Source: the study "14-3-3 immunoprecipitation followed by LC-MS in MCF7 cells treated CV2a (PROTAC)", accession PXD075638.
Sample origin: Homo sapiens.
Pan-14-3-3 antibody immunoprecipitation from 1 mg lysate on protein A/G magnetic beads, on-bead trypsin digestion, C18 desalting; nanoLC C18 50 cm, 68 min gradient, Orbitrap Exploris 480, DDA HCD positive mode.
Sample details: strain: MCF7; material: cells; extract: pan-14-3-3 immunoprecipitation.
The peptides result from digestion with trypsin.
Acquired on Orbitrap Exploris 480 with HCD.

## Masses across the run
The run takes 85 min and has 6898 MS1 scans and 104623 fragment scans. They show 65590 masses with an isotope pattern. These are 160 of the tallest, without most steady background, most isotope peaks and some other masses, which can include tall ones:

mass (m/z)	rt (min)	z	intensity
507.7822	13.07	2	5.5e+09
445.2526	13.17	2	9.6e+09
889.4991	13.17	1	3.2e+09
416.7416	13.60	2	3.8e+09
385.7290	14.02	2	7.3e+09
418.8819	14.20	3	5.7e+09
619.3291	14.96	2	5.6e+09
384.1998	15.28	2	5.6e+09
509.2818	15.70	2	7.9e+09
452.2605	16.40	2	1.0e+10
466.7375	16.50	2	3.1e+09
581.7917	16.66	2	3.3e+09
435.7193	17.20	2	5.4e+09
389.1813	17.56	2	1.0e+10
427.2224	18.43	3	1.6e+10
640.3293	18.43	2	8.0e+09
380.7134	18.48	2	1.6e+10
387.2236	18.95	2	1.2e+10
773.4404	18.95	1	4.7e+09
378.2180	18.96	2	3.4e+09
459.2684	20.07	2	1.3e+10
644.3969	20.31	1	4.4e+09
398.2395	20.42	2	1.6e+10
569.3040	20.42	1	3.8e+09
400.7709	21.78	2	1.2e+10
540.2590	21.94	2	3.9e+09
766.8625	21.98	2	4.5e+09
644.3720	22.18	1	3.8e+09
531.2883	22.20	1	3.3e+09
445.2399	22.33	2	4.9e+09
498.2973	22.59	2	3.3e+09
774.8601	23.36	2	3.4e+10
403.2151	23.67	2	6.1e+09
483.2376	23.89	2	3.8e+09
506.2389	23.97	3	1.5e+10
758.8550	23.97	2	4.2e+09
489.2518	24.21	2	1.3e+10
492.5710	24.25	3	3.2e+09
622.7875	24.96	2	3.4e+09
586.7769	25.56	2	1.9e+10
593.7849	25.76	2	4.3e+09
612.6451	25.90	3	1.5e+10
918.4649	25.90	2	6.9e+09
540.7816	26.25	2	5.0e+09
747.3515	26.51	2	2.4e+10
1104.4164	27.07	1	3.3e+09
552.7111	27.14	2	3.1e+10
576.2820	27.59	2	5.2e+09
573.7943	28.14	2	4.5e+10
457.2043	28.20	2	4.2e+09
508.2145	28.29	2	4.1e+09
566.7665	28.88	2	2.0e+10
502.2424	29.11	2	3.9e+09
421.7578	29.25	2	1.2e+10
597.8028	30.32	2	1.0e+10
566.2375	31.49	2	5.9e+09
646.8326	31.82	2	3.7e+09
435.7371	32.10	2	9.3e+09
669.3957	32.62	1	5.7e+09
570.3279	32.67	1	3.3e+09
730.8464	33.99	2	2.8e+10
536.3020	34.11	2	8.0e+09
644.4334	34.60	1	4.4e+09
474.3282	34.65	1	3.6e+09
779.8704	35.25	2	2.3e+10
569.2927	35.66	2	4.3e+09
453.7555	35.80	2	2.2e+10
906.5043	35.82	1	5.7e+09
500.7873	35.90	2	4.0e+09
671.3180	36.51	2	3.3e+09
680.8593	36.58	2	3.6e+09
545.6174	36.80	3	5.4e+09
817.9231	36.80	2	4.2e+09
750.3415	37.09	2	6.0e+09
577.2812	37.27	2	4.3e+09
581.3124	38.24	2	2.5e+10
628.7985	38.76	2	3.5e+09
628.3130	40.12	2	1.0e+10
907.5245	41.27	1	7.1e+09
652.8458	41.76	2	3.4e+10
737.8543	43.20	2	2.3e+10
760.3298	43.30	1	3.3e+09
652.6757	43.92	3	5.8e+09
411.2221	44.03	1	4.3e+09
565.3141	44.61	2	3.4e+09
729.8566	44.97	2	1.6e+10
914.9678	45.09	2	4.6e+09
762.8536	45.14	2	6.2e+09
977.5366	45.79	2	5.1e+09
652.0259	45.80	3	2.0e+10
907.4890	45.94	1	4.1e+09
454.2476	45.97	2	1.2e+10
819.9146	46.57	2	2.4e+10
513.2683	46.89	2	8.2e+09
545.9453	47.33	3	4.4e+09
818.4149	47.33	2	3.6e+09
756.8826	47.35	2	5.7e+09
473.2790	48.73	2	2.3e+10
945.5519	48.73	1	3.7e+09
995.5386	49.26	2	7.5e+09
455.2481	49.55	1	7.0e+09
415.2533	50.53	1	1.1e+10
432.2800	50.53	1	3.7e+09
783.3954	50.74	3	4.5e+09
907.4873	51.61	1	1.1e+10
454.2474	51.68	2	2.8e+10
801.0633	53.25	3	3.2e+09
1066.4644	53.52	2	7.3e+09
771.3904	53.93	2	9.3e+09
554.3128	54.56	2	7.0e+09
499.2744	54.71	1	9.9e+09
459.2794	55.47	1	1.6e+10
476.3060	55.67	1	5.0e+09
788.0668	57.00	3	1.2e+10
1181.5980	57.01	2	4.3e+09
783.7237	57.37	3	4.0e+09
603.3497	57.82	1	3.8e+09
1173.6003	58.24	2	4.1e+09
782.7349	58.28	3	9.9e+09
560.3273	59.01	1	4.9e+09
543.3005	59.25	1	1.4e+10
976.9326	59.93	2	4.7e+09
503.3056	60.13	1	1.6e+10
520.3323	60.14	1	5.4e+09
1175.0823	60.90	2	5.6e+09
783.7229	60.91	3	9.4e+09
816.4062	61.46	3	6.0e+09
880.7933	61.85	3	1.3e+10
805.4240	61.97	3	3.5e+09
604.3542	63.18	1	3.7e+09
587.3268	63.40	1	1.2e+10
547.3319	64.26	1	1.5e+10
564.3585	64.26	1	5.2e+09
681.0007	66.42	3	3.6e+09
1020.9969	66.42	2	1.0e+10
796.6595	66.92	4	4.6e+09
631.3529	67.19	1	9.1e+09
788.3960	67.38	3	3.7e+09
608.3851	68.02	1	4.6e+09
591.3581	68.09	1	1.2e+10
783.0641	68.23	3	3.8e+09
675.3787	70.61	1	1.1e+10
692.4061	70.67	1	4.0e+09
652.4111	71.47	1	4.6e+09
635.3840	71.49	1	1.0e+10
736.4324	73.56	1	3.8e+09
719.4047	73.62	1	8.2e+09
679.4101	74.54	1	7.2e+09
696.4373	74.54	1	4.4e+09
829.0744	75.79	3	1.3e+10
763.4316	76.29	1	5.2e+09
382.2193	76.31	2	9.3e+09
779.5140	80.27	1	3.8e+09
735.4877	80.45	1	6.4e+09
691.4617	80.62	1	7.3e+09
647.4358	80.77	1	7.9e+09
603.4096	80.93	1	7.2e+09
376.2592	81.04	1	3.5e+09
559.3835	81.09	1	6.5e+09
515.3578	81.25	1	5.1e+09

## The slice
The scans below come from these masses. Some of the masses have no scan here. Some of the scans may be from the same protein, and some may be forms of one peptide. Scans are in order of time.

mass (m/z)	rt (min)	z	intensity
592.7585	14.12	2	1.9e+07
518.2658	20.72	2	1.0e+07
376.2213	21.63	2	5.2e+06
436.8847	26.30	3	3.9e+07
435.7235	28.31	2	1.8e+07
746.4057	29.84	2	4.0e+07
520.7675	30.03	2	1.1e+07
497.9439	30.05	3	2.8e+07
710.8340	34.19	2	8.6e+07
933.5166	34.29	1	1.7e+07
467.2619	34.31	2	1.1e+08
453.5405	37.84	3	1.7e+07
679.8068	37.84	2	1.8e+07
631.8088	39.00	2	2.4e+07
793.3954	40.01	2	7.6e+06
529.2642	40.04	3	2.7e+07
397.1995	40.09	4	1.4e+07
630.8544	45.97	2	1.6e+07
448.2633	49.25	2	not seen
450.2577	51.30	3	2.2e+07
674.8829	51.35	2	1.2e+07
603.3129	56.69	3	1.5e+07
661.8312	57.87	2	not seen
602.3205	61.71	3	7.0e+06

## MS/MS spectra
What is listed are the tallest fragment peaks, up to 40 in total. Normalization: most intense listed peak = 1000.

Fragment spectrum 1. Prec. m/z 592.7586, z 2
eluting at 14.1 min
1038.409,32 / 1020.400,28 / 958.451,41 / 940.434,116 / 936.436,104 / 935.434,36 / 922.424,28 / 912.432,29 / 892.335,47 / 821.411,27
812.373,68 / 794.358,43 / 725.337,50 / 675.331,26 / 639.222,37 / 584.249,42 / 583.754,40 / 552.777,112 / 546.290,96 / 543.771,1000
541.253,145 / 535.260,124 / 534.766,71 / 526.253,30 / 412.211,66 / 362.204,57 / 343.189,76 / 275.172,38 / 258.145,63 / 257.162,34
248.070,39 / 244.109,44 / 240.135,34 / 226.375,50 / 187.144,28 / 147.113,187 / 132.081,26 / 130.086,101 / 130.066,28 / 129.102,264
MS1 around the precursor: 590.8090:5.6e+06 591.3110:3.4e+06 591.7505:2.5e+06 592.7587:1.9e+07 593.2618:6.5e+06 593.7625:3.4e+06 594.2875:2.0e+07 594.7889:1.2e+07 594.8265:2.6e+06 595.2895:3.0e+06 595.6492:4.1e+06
Plausible peptides:
1) RWS(+79.97)EPSSQK - 99%
Peak annotations: 129.102 y1-H2O | 130.086 y1-NH3 | 147.113 y1 | 257.162 y2-H2O | 258.145 y2-NH3 | 275.172 y2 | 343.189 b2 | 362.204 y3 | 412.211 b3-H3PO4 | 541.253 b4-H3PO4 | 543.771 parent-H3PO4^2 | 546.290 y5 | 583.754 parent-H2O^2 | 584.249 parent-NH3^2 | 675.331 y6 | 725.337 b6-H3PO4 | 812.373 b7-H3PO4 | 892.335 b7-H2O | 940.434 b8-H3PO4 | 1020.400 b8-H2O | 1038.409 b8

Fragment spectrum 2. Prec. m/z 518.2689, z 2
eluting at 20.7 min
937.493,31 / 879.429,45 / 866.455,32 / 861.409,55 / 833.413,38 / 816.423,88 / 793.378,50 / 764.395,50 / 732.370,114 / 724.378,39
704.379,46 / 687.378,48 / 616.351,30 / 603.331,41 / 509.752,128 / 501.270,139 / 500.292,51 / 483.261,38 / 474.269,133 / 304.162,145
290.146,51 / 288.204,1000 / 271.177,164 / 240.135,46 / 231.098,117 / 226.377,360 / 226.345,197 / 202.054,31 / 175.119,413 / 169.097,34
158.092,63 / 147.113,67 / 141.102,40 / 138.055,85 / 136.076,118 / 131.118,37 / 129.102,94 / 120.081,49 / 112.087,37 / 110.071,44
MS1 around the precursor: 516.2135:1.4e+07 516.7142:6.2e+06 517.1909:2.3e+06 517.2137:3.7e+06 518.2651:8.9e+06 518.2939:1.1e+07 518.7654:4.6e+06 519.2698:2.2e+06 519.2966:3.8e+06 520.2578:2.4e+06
Plausible peptides:
1) RDFLAEER - 90%
Peak annotations: 112.087 immonium R-NH3 | 120.081 immonium F | 158.092 y1-NH3 | 175.119 y1 | 304.162 y2 | 509.752 parent-NH3^2 | 603.331 b5 | 704.379 a6 | 732.370 b6 | 764.395 y6 | 833.413 a7 | 861.409 b7 | 879.429 y7

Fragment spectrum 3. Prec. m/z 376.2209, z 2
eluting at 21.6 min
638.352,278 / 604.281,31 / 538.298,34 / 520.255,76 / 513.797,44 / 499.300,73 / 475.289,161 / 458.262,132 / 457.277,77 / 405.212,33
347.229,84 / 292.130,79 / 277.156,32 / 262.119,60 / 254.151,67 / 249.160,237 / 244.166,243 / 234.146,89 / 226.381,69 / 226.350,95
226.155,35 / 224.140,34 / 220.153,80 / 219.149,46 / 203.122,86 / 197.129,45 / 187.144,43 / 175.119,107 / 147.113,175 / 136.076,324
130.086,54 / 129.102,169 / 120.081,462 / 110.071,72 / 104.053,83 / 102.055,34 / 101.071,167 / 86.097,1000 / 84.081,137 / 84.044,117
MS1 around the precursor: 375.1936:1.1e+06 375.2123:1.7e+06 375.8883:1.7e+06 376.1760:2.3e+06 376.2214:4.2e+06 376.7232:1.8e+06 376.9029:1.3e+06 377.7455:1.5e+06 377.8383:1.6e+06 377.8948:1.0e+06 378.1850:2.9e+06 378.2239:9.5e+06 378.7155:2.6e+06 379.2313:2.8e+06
Plausible peptides: no peptide assigned

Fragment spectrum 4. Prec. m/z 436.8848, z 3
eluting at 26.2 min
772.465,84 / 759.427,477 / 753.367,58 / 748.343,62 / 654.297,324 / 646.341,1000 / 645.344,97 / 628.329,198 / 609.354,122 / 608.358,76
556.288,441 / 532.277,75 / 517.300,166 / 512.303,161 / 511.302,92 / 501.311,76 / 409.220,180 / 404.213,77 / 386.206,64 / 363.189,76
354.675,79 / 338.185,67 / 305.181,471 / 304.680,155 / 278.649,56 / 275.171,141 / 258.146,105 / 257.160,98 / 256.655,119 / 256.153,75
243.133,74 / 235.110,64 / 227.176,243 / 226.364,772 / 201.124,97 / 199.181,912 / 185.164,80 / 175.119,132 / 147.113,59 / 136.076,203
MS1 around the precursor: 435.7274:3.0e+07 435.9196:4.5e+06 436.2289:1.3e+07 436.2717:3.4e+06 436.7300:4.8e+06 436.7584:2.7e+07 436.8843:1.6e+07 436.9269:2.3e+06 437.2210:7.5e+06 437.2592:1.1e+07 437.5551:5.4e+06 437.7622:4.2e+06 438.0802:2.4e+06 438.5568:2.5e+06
Plausible peptides:
1) GNRPNDVFAYR - 99%
Peak annotations: 136.076 immonium Y | 175.119 y1 | 278.649 y4^2 | 338.185 y2 | 409.220 y3 | 556.288 y4 | 654.297 b6 | 753.367 b7

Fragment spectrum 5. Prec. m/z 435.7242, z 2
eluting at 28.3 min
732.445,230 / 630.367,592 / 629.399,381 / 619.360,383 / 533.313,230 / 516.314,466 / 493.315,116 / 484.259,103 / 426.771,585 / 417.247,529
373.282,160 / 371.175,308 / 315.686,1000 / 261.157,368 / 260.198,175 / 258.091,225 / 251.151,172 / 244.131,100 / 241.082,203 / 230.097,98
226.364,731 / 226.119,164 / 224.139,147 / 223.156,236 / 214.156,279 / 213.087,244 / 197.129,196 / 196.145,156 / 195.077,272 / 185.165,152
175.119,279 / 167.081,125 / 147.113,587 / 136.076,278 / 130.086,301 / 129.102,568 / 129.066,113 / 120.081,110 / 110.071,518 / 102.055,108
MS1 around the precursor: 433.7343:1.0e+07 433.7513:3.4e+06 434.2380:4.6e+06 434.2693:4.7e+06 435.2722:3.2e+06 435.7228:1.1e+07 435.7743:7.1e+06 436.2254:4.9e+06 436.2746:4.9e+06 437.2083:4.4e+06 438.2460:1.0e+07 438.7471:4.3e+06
Plausible peptides:
1) EE(-18.01)PC(+57.02)LLK - 45%
2) E(-18.01)EPC(+57.02)LLK - 45%
Same sequence; the site is what is uncertain.
Peak annotations for the leading candidate: 102.055 a1 | 129.102 y1-H2O | 130.086 y1-NH3 | 147.113 y1 | 213.087 a2 | 241.082 b2 | 260.198 y2 | 315.686 y5^2 | 371.175 int PC(+57.02)L | 373.282 y3 | 484.259 int PC(+57.02)LL | 533.313 y4 | 630.367 y5

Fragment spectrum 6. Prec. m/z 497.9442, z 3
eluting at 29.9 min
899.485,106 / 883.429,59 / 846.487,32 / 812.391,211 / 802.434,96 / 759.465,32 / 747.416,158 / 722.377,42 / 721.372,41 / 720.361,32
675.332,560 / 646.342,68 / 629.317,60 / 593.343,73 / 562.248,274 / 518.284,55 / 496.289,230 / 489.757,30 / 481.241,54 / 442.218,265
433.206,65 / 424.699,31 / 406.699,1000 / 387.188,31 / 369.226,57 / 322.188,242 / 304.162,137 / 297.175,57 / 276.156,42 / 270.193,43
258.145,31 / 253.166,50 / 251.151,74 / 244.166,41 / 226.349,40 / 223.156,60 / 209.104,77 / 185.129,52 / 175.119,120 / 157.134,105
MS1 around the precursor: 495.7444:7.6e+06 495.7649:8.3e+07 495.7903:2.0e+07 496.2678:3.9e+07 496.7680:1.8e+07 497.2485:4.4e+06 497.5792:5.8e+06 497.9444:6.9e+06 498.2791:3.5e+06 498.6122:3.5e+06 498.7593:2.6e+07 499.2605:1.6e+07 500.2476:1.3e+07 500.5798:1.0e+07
Plausible peptides:
1) LRPEPPGVQLEEK - 99%
Peak annotations: 175.119 b3-H2O^2 | 253.166 b2-NH3 | 258.145 y2-H2O | 270.193 b2 | 276.156 y2 | 297.175 b5^2 | 387.188 y3-H2O | 496.289 b4 | 518.284 y4 | 593.343 b5 | 629.317 y5-NH3 | 646.342 y5 | 747.416 b7 | 802.434 y7 | 846.487 b8 | 899.485 y8

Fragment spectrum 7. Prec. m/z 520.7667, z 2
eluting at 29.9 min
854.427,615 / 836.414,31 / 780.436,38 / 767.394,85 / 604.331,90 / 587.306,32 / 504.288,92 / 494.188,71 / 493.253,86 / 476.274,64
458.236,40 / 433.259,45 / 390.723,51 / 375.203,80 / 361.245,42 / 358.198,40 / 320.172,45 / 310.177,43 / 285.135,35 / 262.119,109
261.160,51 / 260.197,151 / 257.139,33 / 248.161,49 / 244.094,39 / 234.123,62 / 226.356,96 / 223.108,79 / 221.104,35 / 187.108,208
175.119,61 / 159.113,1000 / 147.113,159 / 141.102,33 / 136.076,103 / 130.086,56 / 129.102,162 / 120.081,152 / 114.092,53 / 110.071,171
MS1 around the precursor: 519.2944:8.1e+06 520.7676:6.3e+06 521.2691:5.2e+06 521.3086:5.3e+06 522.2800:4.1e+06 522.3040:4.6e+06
Plausible peptides:
1) SVSYQDLTK - 99%
Peak annotations: 129.102 y1-H2O | 130.086 y1-NH3 | 136.076 immonium Y | 147.113 y1 | 159.113 a2 | 187.108 b2 | 244.094 int QD | 248.161 y2 | 361.245 y3 | 476.274 y4 | 494.188 int SYQD | 587.306 y5-NH3 | 604.331 y5 | 767.394 y6 | 836.414 y7-H2O | 854.427 y7

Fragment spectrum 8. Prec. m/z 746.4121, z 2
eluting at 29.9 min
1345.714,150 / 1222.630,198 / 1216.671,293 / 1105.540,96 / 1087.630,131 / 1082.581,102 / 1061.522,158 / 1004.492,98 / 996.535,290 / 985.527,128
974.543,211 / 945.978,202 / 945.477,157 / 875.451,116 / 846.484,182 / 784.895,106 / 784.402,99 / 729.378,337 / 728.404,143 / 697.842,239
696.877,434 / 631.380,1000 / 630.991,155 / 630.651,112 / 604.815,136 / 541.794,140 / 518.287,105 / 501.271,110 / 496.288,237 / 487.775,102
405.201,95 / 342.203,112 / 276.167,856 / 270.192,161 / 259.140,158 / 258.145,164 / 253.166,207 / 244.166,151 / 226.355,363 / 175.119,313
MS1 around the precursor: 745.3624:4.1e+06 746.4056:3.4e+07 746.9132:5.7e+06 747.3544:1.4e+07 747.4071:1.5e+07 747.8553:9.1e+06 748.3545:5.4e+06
Same neutral mass as scan 6, in a different charge state and at about the same time. Shared peaks include that scan's b2, b4, b8 and y4.
Plausible peptides:
1) LRPEPPGVQLEEK - 99%
Peak annotations: 253.166 b2-NH3 | 258.145 y2-H2O | 270.192 b2 | 405.201 y3 | 487.775 b9^2 | 496.288 b4 | 518.287 y4 | 846.484 b8 | 974.543 b9 | 996.535 y9 | 1087.630 b10 | 1216.671 b11 | 1222.630 y11 | 1345.714 b12

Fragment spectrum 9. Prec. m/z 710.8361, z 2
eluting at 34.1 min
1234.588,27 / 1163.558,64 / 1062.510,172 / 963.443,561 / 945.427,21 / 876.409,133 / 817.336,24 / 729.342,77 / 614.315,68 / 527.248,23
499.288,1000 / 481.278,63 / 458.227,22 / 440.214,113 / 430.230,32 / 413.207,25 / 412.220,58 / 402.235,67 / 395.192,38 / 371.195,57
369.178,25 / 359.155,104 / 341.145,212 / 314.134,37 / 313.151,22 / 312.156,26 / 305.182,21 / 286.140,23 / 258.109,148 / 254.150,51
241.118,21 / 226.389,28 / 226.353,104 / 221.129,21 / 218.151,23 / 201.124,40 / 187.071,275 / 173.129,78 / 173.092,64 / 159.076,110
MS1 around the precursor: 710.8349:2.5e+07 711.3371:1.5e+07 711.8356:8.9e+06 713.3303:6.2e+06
Plausible peptides:
1) GEATVSFDDPPSAK - 99%
Peak annotations: 159.076 a2 | 173.092 int AT | 187.071 b2 | 201.124 y2-NH3 | 218.151 y2 | 258.109 b3 | 305.182 y3 | 341.145 b4-H2O | 359.155 b4 | 402.235 y4 | 430.230 a5 | 440.214 b5-H2O | 458.227 b5 | 481.278 y5-H2O | 499.288 y5 | 527.248 b6-H2O | 614.315 y6 | 729.342 y7 | 876.409 y8 | 945.427 y9-H2O | 963.443 y9 | 1062.510 y10 | 1163.558 y11 | 1234.588 y12

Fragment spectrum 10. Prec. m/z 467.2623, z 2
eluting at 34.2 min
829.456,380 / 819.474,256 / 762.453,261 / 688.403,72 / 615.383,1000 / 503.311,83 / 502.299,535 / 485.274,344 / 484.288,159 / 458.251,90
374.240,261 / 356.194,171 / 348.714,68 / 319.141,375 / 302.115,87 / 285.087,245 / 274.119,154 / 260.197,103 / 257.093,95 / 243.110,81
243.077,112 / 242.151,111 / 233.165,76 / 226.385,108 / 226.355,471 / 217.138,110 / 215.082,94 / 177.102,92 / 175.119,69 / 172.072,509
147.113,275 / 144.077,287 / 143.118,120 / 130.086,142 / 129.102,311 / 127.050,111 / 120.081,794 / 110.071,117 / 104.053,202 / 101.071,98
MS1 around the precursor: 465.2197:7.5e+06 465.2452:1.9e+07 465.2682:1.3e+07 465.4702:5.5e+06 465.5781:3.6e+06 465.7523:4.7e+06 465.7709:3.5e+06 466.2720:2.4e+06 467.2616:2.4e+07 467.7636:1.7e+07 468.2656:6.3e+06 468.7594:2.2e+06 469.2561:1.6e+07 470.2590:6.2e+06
Plausible peptides:
1) NGITPYLR - 90%
Peak annotations: 144.077 a2 | 172.072 b2 | 175.119 y1 | 458.251 parent-H2O^2 | 762.453 y6 | 819.474 y7

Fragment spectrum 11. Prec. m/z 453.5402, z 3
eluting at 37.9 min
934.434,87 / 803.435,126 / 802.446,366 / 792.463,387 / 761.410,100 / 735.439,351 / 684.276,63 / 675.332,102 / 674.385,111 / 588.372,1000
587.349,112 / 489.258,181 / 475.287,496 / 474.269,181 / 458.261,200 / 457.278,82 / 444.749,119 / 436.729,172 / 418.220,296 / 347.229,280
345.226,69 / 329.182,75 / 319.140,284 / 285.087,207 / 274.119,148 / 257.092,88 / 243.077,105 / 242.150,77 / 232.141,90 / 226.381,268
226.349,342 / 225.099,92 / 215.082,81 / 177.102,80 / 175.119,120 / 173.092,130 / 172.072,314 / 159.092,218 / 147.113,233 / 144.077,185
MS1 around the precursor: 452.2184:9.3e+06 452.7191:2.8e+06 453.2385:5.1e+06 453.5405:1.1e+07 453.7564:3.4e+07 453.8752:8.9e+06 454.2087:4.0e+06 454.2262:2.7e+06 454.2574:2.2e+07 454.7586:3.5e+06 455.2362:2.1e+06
Plausible peptides:
1) AESHMQWAWGR - 99%
Peak annotations: 159.092 immonium W | 173.092 a2 | 175.119 y1 | 232.141 y2 | 418.220 y3 | 489.258 y4 | 675.332 y5 | 684.276 b6 | 934.434 y7
Probable second peptide in the scan: NGFIQSLK, 2+, precursor 453.76. Ions: 147.113 y1 | 172.072 b2 | 319.140 b3 | 347.229 y3 | 475.287 y4 | 588.372 y5 | 735.439 y6 | 792.463 y7

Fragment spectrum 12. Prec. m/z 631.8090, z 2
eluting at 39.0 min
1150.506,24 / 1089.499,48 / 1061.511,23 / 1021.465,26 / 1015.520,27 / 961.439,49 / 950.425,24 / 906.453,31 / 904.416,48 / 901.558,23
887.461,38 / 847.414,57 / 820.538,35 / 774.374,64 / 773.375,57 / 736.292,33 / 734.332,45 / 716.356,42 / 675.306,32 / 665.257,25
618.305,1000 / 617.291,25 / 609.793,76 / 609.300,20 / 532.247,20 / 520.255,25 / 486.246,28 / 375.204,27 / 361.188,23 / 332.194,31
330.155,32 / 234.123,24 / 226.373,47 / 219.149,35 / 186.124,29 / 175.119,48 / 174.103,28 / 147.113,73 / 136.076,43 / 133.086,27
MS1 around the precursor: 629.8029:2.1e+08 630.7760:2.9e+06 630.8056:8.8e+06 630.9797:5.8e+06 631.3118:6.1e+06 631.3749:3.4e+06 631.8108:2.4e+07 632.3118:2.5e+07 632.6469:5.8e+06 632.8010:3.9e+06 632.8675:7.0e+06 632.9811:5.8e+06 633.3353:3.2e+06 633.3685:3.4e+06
Plausible peptides: unknown

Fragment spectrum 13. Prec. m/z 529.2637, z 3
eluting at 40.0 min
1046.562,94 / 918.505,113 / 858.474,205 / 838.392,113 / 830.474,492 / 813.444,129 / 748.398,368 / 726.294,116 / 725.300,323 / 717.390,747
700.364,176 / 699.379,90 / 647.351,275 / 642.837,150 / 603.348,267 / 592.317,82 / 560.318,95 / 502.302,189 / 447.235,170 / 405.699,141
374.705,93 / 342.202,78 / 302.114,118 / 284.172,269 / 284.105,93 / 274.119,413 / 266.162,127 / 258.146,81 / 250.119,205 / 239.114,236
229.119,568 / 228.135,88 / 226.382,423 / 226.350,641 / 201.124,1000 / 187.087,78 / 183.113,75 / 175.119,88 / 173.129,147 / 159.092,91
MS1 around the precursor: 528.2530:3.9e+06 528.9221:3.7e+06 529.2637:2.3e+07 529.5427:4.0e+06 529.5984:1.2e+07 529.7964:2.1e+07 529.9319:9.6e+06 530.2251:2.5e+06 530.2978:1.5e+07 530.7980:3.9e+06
Plausible peptides:
1) DWTHQGITSLYHK - 99%
Peak annotations: 159.092 immonium W | 266.162 y2-H2O | 274.119 a2 | 284.105 b2-H2O | 284.172 y2 | 302.114 b2 | 374.705 y6^2 | 447.235 y3 | 560.318 y4 | 592.317 y10^2 | 642.837 y11^2 | 647.351 y5 | 725.300 b6 | 748.398 y6 | 838.392 b7 | 918.505 y8 | 1046.562 y9

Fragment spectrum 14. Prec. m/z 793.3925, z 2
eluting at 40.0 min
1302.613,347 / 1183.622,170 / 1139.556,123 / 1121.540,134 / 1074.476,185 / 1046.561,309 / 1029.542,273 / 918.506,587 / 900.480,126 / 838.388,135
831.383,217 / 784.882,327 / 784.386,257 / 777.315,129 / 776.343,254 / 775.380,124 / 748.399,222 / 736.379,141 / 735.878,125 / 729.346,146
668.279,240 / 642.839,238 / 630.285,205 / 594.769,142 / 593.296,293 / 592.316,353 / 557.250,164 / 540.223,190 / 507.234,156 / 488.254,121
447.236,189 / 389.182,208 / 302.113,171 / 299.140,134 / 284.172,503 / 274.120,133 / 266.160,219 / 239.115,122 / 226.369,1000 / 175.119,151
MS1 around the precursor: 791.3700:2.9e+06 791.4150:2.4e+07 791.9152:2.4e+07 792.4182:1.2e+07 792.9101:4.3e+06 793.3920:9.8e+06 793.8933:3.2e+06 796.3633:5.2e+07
Same neutral mass as scan 13, at another charge and at about the same time. Recurring here: that scan's b7, y2, y3, y6, y8, y9, y10^2 and y11^2.
Plausible peptides:
1) DWTHQGITSLYHK - 99%
Peak annotations: 239.115 int TH | 266.160 y2-H2O | 274.120 a2 | 284.172 y2 | 302.113 b2 | 447.236 y3 | 540.223 b4 | 592.316 y10^2 | 642.839 y11^2 | 668.279 b5 | 735.878 y12^2 | 736.379 y12^2 iso1 | 748.399 y6 | 784.386 parent-H2O^2 | 784.882 parent-NH3^2 | 838.388 b7 | 918.506 y8 | 1029.542 y9-NH3 | 1046.561 y9 | 1121.540 b10-H2O | 1139.556 b10 | 1183.622 y10 | 1302.613 b11

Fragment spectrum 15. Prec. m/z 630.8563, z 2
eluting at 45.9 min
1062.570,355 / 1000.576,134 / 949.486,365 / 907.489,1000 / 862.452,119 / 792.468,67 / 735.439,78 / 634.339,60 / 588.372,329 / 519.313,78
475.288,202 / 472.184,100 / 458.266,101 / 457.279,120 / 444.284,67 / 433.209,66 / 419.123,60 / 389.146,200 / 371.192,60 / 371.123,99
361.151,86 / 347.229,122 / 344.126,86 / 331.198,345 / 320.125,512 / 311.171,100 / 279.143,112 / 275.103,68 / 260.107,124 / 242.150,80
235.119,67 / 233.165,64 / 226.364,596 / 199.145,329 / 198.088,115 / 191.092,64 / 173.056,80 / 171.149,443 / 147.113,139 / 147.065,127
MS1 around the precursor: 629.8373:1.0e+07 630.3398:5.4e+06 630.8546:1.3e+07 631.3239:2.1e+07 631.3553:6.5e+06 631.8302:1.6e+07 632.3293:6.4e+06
Plausible peptides:
1) VVISDIDGTITK - 99%
Peak annotations: 147.113 y1 | 171.149 a2 | 199.145 b2 | 444.284 y4-H2O | 519.313 y5 | 634.339 y6 | 862.452 y8 | 949.486 y9 | 1062.570 y10

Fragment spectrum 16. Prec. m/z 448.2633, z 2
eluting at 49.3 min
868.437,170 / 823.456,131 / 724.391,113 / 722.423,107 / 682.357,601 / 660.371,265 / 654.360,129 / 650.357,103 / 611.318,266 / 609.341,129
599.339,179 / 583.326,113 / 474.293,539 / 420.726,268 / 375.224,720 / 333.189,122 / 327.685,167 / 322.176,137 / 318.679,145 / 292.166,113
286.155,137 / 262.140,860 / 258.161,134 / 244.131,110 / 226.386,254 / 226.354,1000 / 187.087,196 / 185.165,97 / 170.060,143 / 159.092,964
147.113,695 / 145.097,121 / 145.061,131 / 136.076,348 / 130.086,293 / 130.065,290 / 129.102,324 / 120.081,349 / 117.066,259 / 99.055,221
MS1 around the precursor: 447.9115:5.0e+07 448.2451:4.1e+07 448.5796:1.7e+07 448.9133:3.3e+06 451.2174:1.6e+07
Plausible peptides:
1) ATIYLWK with an M+1 precursor - 90%
Peak annotations: 129.102 y1-H2O | 130.086 y1-NH3 | 136.076 immonium Y | 145.097 a2 | 147.113 y1 | 159.092 immonium W | 333.189 y2 | 609.341 y4 | 722.423 y5 | 823.456 y6

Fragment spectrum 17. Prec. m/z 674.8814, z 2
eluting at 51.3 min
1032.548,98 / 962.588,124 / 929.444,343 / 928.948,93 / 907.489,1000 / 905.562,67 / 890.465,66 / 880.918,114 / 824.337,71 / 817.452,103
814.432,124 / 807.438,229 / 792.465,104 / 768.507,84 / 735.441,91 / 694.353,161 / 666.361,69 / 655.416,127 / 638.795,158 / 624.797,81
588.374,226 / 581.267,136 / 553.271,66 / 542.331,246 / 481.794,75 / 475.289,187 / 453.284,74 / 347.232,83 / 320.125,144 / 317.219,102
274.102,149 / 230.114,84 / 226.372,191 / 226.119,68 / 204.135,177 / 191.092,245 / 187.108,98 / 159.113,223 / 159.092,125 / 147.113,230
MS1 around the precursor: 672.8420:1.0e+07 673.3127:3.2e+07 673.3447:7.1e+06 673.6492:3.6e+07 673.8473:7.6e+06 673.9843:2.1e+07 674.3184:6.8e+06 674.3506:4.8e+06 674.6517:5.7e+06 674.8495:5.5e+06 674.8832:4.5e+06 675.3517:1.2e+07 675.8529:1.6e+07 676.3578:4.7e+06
Plausible peptides:
1) SDALGHILPQLGK - 99%
Peak annotations: 147.113 y1 | 187.108 y2-NH3 | 204.135 y2 | 274.102 b3 | 317.219 y3 | 453.284 y8^2 | 481.794 y9^2 | 542.331 y5 | 553.271 a6 | 581.267 b6 | 655.416 y6 | 666.361 a7 | 694.353 b7 | 768.507 y7 | 807.438 b8 | 905.562 y8 | 962.588 y9 | 1032.548 b10

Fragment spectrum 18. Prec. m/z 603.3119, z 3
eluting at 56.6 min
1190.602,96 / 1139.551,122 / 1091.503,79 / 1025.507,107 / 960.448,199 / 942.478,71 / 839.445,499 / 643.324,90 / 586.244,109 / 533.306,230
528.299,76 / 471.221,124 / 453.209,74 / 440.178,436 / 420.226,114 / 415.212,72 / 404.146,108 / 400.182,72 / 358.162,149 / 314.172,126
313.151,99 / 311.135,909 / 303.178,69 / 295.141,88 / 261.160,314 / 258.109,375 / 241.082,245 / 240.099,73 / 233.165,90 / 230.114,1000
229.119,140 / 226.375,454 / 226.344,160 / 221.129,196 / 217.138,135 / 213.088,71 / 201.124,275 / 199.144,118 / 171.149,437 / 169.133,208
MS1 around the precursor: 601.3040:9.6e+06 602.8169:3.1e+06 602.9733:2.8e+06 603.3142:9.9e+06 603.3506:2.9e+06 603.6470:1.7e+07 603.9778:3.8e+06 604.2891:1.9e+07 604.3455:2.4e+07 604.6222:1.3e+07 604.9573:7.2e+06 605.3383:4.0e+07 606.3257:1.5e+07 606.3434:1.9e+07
Plausible peptides:
1) VVDIELNGEPVDLHMK - 99%
Peak annotations: 171.149 a2 | 199.144 b2 | 314.172 b3 | 358.162 int DIE | 415.212 y3 | 420.226 y7^2 | 528.299 y4 | 643.324 y5 | 839.445 y7 | 1025.507 y9 | 1139.551 y10

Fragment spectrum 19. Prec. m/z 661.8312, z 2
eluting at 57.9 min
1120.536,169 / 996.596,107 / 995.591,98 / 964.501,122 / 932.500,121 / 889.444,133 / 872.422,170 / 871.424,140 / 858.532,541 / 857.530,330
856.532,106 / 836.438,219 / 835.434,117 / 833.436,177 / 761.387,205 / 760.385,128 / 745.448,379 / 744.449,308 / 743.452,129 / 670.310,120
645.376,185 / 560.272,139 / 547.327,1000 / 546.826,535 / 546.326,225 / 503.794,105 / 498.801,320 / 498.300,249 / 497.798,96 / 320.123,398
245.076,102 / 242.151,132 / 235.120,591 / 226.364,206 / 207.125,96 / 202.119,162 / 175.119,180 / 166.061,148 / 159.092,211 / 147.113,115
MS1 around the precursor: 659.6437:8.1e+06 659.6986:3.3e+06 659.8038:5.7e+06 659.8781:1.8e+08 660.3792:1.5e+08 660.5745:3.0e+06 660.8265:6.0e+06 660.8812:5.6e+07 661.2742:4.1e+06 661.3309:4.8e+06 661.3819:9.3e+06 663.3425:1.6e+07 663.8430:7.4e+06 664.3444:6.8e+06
Plausible peptides:
1) FDQVC(+57.02)QWVLK - 90%
Peak annotations: 147.113 y1 | 159.092 immonium W | 833.436 y6 | 932.500 y7

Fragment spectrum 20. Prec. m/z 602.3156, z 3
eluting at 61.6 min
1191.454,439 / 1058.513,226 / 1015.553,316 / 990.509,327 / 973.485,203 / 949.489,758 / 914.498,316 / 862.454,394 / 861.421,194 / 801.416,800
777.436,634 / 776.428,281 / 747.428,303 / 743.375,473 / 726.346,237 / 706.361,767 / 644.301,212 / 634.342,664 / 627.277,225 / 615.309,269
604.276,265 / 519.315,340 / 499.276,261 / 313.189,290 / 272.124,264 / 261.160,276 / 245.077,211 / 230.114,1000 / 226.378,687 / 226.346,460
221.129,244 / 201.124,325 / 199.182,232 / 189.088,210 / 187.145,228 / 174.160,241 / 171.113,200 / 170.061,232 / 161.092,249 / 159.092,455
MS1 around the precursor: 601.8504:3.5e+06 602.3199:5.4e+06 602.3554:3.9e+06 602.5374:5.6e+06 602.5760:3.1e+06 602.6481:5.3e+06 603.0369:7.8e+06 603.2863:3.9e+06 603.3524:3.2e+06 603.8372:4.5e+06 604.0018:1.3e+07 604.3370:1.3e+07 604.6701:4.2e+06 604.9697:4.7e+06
Relative to scan 15, this peptide measures about 544.23 Da heavier. Shared peaks include that scan's y5, y6, y8 and y9. Shifted by that mass: scan 15's b2 to 743.375 (b6 here).
Plausible peptides:
1) WDDKVVISDIDGTITK - 90%
Peak annotations: 159.092 immonium W | 519.315 y5 | 627.277 b5-NH3 | 634.342 y6 | 644.301 b5 | 726.346 b6-NH3 | 743.375 b6 | 747.428 y7 | 801.416 y15-NH3^2 | 862.454 y8 | 949.489 y9 | 1058.513 b9

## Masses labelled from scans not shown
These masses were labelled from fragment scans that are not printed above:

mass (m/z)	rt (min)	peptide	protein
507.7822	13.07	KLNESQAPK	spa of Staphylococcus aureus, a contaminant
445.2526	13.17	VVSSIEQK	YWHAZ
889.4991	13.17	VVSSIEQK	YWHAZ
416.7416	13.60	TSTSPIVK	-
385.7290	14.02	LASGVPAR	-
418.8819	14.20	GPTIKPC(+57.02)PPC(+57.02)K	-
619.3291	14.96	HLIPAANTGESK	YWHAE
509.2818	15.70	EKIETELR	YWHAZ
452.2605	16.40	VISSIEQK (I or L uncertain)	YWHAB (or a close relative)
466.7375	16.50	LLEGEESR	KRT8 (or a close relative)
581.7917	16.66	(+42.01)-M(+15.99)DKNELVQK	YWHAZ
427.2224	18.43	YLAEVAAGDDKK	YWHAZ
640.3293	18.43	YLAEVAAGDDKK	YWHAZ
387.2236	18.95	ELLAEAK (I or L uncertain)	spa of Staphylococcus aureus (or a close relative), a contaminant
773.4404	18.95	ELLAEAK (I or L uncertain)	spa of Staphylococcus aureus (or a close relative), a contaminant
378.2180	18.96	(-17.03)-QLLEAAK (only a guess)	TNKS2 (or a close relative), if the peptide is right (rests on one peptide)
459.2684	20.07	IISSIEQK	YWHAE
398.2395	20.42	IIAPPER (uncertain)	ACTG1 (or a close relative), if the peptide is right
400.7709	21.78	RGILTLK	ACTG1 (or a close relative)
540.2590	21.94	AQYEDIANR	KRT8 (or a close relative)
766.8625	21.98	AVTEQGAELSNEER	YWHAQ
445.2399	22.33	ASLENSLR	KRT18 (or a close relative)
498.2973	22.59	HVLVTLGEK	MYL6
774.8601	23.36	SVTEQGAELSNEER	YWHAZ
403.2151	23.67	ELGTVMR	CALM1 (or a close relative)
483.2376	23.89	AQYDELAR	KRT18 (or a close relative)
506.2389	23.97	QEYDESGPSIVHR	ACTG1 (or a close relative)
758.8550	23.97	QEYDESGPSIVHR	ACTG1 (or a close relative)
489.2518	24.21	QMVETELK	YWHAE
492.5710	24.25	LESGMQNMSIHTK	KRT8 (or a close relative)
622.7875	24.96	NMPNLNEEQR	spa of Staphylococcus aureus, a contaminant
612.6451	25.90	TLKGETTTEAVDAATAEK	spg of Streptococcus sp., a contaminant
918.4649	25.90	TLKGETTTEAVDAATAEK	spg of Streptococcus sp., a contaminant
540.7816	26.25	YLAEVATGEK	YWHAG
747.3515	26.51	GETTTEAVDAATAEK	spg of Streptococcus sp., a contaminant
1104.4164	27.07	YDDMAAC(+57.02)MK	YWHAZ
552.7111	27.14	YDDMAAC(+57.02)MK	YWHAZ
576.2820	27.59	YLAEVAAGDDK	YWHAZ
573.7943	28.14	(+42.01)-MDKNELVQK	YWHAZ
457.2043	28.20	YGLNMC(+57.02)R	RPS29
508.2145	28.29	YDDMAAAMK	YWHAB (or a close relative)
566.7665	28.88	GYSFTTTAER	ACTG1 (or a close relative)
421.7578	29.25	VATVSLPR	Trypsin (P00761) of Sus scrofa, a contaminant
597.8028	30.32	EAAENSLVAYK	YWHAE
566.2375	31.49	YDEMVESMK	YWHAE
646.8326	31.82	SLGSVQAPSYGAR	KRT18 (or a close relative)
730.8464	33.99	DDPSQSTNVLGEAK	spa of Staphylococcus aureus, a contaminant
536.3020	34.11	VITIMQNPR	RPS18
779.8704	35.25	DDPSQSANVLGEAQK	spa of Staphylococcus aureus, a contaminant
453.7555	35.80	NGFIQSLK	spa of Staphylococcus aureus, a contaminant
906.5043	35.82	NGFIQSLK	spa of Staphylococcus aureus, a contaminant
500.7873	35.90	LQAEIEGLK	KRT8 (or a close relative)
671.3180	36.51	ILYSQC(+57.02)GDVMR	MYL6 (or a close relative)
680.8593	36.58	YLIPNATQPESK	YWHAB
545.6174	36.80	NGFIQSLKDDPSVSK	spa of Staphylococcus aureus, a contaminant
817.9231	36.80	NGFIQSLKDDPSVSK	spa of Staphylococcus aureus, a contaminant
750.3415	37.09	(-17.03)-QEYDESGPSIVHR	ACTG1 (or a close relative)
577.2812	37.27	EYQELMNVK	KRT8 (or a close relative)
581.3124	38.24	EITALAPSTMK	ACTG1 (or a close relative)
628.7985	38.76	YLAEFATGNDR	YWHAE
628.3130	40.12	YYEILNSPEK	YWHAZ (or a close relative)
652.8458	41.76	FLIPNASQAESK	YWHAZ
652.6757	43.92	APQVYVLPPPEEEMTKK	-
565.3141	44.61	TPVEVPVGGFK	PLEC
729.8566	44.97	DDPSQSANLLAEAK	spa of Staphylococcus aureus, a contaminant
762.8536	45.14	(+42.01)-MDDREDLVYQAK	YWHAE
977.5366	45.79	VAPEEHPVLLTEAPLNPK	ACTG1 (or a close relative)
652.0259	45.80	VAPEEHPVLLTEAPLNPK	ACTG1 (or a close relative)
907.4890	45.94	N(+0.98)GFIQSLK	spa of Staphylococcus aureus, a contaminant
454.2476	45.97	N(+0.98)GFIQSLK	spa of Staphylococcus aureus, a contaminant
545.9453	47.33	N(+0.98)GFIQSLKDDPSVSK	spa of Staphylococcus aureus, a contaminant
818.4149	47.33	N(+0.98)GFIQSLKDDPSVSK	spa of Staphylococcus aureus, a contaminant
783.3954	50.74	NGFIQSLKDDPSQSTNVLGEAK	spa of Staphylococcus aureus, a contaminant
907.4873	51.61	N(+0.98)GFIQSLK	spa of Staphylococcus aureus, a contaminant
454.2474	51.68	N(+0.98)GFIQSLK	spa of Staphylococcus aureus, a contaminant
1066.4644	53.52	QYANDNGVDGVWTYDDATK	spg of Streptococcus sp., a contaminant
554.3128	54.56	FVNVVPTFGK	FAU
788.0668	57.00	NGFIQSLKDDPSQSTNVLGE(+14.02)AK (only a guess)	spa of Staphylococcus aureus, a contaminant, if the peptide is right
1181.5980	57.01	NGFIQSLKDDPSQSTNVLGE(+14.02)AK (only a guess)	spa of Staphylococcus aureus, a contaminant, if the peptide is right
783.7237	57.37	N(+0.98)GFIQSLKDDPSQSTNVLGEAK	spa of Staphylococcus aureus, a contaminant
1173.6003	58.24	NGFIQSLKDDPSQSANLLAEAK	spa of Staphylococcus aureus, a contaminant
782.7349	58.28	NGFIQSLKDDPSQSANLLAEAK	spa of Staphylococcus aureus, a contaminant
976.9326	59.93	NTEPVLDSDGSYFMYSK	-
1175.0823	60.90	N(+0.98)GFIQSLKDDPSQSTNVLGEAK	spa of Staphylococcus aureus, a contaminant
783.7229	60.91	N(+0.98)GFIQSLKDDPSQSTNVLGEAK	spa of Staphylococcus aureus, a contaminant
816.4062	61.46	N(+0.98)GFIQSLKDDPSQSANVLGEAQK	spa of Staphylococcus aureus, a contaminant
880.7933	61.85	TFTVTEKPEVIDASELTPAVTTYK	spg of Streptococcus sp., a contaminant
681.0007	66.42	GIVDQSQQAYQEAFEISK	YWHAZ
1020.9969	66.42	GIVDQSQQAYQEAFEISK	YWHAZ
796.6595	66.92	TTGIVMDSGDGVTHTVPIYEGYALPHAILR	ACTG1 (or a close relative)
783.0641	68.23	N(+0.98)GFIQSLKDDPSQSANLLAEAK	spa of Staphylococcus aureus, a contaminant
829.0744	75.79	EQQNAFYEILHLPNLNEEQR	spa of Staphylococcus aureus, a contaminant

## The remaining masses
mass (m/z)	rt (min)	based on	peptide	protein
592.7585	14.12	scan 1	RWS(+79.97)EPSSQK	LPIN3
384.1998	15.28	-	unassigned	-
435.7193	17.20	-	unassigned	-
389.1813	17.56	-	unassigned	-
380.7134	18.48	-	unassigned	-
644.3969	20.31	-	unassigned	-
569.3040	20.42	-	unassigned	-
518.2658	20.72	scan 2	RDFLAEER	LPIN3
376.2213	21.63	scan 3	unassigned	-
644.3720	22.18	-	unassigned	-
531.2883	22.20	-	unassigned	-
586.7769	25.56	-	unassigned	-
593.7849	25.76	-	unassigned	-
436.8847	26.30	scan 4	GNRPNDVFAYR	LPIN3
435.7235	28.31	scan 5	EE(-18.01)PC(+57.02)LLK (site uncertain)	FLNA (or a close relative)
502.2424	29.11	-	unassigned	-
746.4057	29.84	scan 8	LRPEPPGVQLEEK	LPIN3
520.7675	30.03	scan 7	SVSYQDLTK	LPIN3
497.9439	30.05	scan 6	LRPEPPGVQLEEK	LPIN3
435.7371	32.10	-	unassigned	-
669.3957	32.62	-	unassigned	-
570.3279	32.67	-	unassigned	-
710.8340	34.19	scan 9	GEATVSFDDPPSAK	TAF15 (or a close relative)
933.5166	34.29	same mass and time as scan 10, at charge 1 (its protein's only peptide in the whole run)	NGITPYLR	UBR1 (rests on one peptide)
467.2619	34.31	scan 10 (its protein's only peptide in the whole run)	NGITPYLR	UBR1 (rests on one peptide)
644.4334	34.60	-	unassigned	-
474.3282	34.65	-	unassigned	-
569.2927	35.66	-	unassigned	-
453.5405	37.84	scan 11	AESHMQWAWGR	LPIN3
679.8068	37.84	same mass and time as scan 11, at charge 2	AESHMQWAWGR	LPIN3
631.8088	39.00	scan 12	unassigned	-
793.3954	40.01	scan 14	DWTHQGITSLYHK	LPIN3
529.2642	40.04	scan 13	DWTHQGITSLYHK	LPIN3
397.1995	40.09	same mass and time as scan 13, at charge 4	DWTHQGITSLYHK	LPIN3
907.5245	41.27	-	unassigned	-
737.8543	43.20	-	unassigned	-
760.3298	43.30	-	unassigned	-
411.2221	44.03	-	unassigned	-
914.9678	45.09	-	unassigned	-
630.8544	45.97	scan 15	VVISDIDGTITK	LPIN3
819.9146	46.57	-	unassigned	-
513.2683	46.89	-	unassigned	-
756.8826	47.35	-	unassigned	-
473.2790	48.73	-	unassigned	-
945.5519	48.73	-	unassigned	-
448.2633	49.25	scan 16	ATIYLWK with an M+1 precursor	LPIN3
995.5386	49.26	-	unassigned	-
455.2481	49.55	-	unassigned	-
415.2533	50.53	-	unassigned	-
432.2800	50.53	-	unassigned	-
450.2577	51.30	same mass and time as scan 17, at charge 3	SDALGHILPQLGK	LPIN3
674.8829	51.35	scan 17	SDALGHILPQLGK	LPIN3
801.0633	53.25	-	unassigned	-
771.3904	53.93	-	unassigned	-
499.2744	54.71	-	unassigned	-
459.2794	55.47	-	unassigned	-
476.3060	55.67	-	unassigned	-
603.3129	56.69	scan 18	VVDIELNGEPVDLHMK	LPIN3
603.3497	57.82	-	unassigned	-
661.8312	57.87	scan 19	FDQVC(+57.02)QWVLK	MTOR
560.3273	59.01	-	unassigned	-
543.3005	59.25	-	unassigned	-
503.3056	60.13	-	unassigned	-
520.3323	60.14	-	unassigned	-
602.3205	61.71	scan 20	WDDKVVISDIDGTITK	LPIN3
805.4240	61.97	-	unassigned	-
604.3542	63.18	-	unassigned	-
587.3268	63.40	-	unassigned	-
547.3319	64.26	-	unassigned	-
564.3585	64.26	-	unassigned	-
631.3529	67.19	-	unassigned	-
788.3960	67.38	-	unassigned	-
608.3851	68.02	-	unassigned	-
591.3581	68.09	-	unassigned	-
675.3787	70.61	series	likely a PEG-type polymer or detergent, in a series 44.026 Da apart in neutral mass	-
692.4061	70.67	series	likely a PEG-type polymer or detergent, in a series 44.026 Da apart in neutral mass	-
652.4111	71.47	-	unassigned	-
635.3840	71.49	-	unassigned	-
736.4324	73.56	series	likely a PEG-type polymer or detergent, in a series 44.026 Da apart in neutral mass	-
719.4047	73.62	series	likely a PEG-type polymer or detergent, in a series 44.026 Da apart in neutral mass	-
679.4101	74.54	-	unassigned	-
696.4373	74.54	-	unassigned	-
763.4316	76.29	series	likely a PEG-type polymer or detergent, in a series 44.026 Da apart in neutral mass	-
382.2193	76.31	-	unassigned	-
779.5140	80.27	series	likely a PEG-type polymer or detergent, in a series 44.026 Da apart in neutral mass	-
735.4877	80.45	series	likely a PEG-type polymer or detergent, in a series 44.026 Da apart in neutral mass	-
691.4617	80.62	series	likely a PEG-type polymer or detergent, in a series 44.026 Da apart in neutral mass	-
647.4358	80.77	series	likely a PEG-type polymer or detergent, in a series 44.026 Da apart in neutral mass	-
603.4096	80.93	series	likely a PEG-type polymer or detergent, in a series 44.026 Da apart in neutral mass	-
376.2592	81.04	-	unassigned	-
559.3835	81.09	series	likely a PEG-type polymer or detergent, in a series 44.026 Da apart in neutral mass	-
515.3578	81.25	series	likely a PEG-type polymer or detergent, in a series 44.026 Da apart in neutral mass	-

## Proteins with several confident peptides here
- Scans 1, 2, 4, 6, 7, 8, 11, 13, 14, 15, 16, 17, 18 and 20: 12 peptides of Phosphatidate phosphatase LPIN3 (LPIN3, Q9BQK8). These scans cover residues 64-79, 180-192, 240-250, 409-417, 461-469, 534-541, 629-677 and 765-775 of its 851 residues.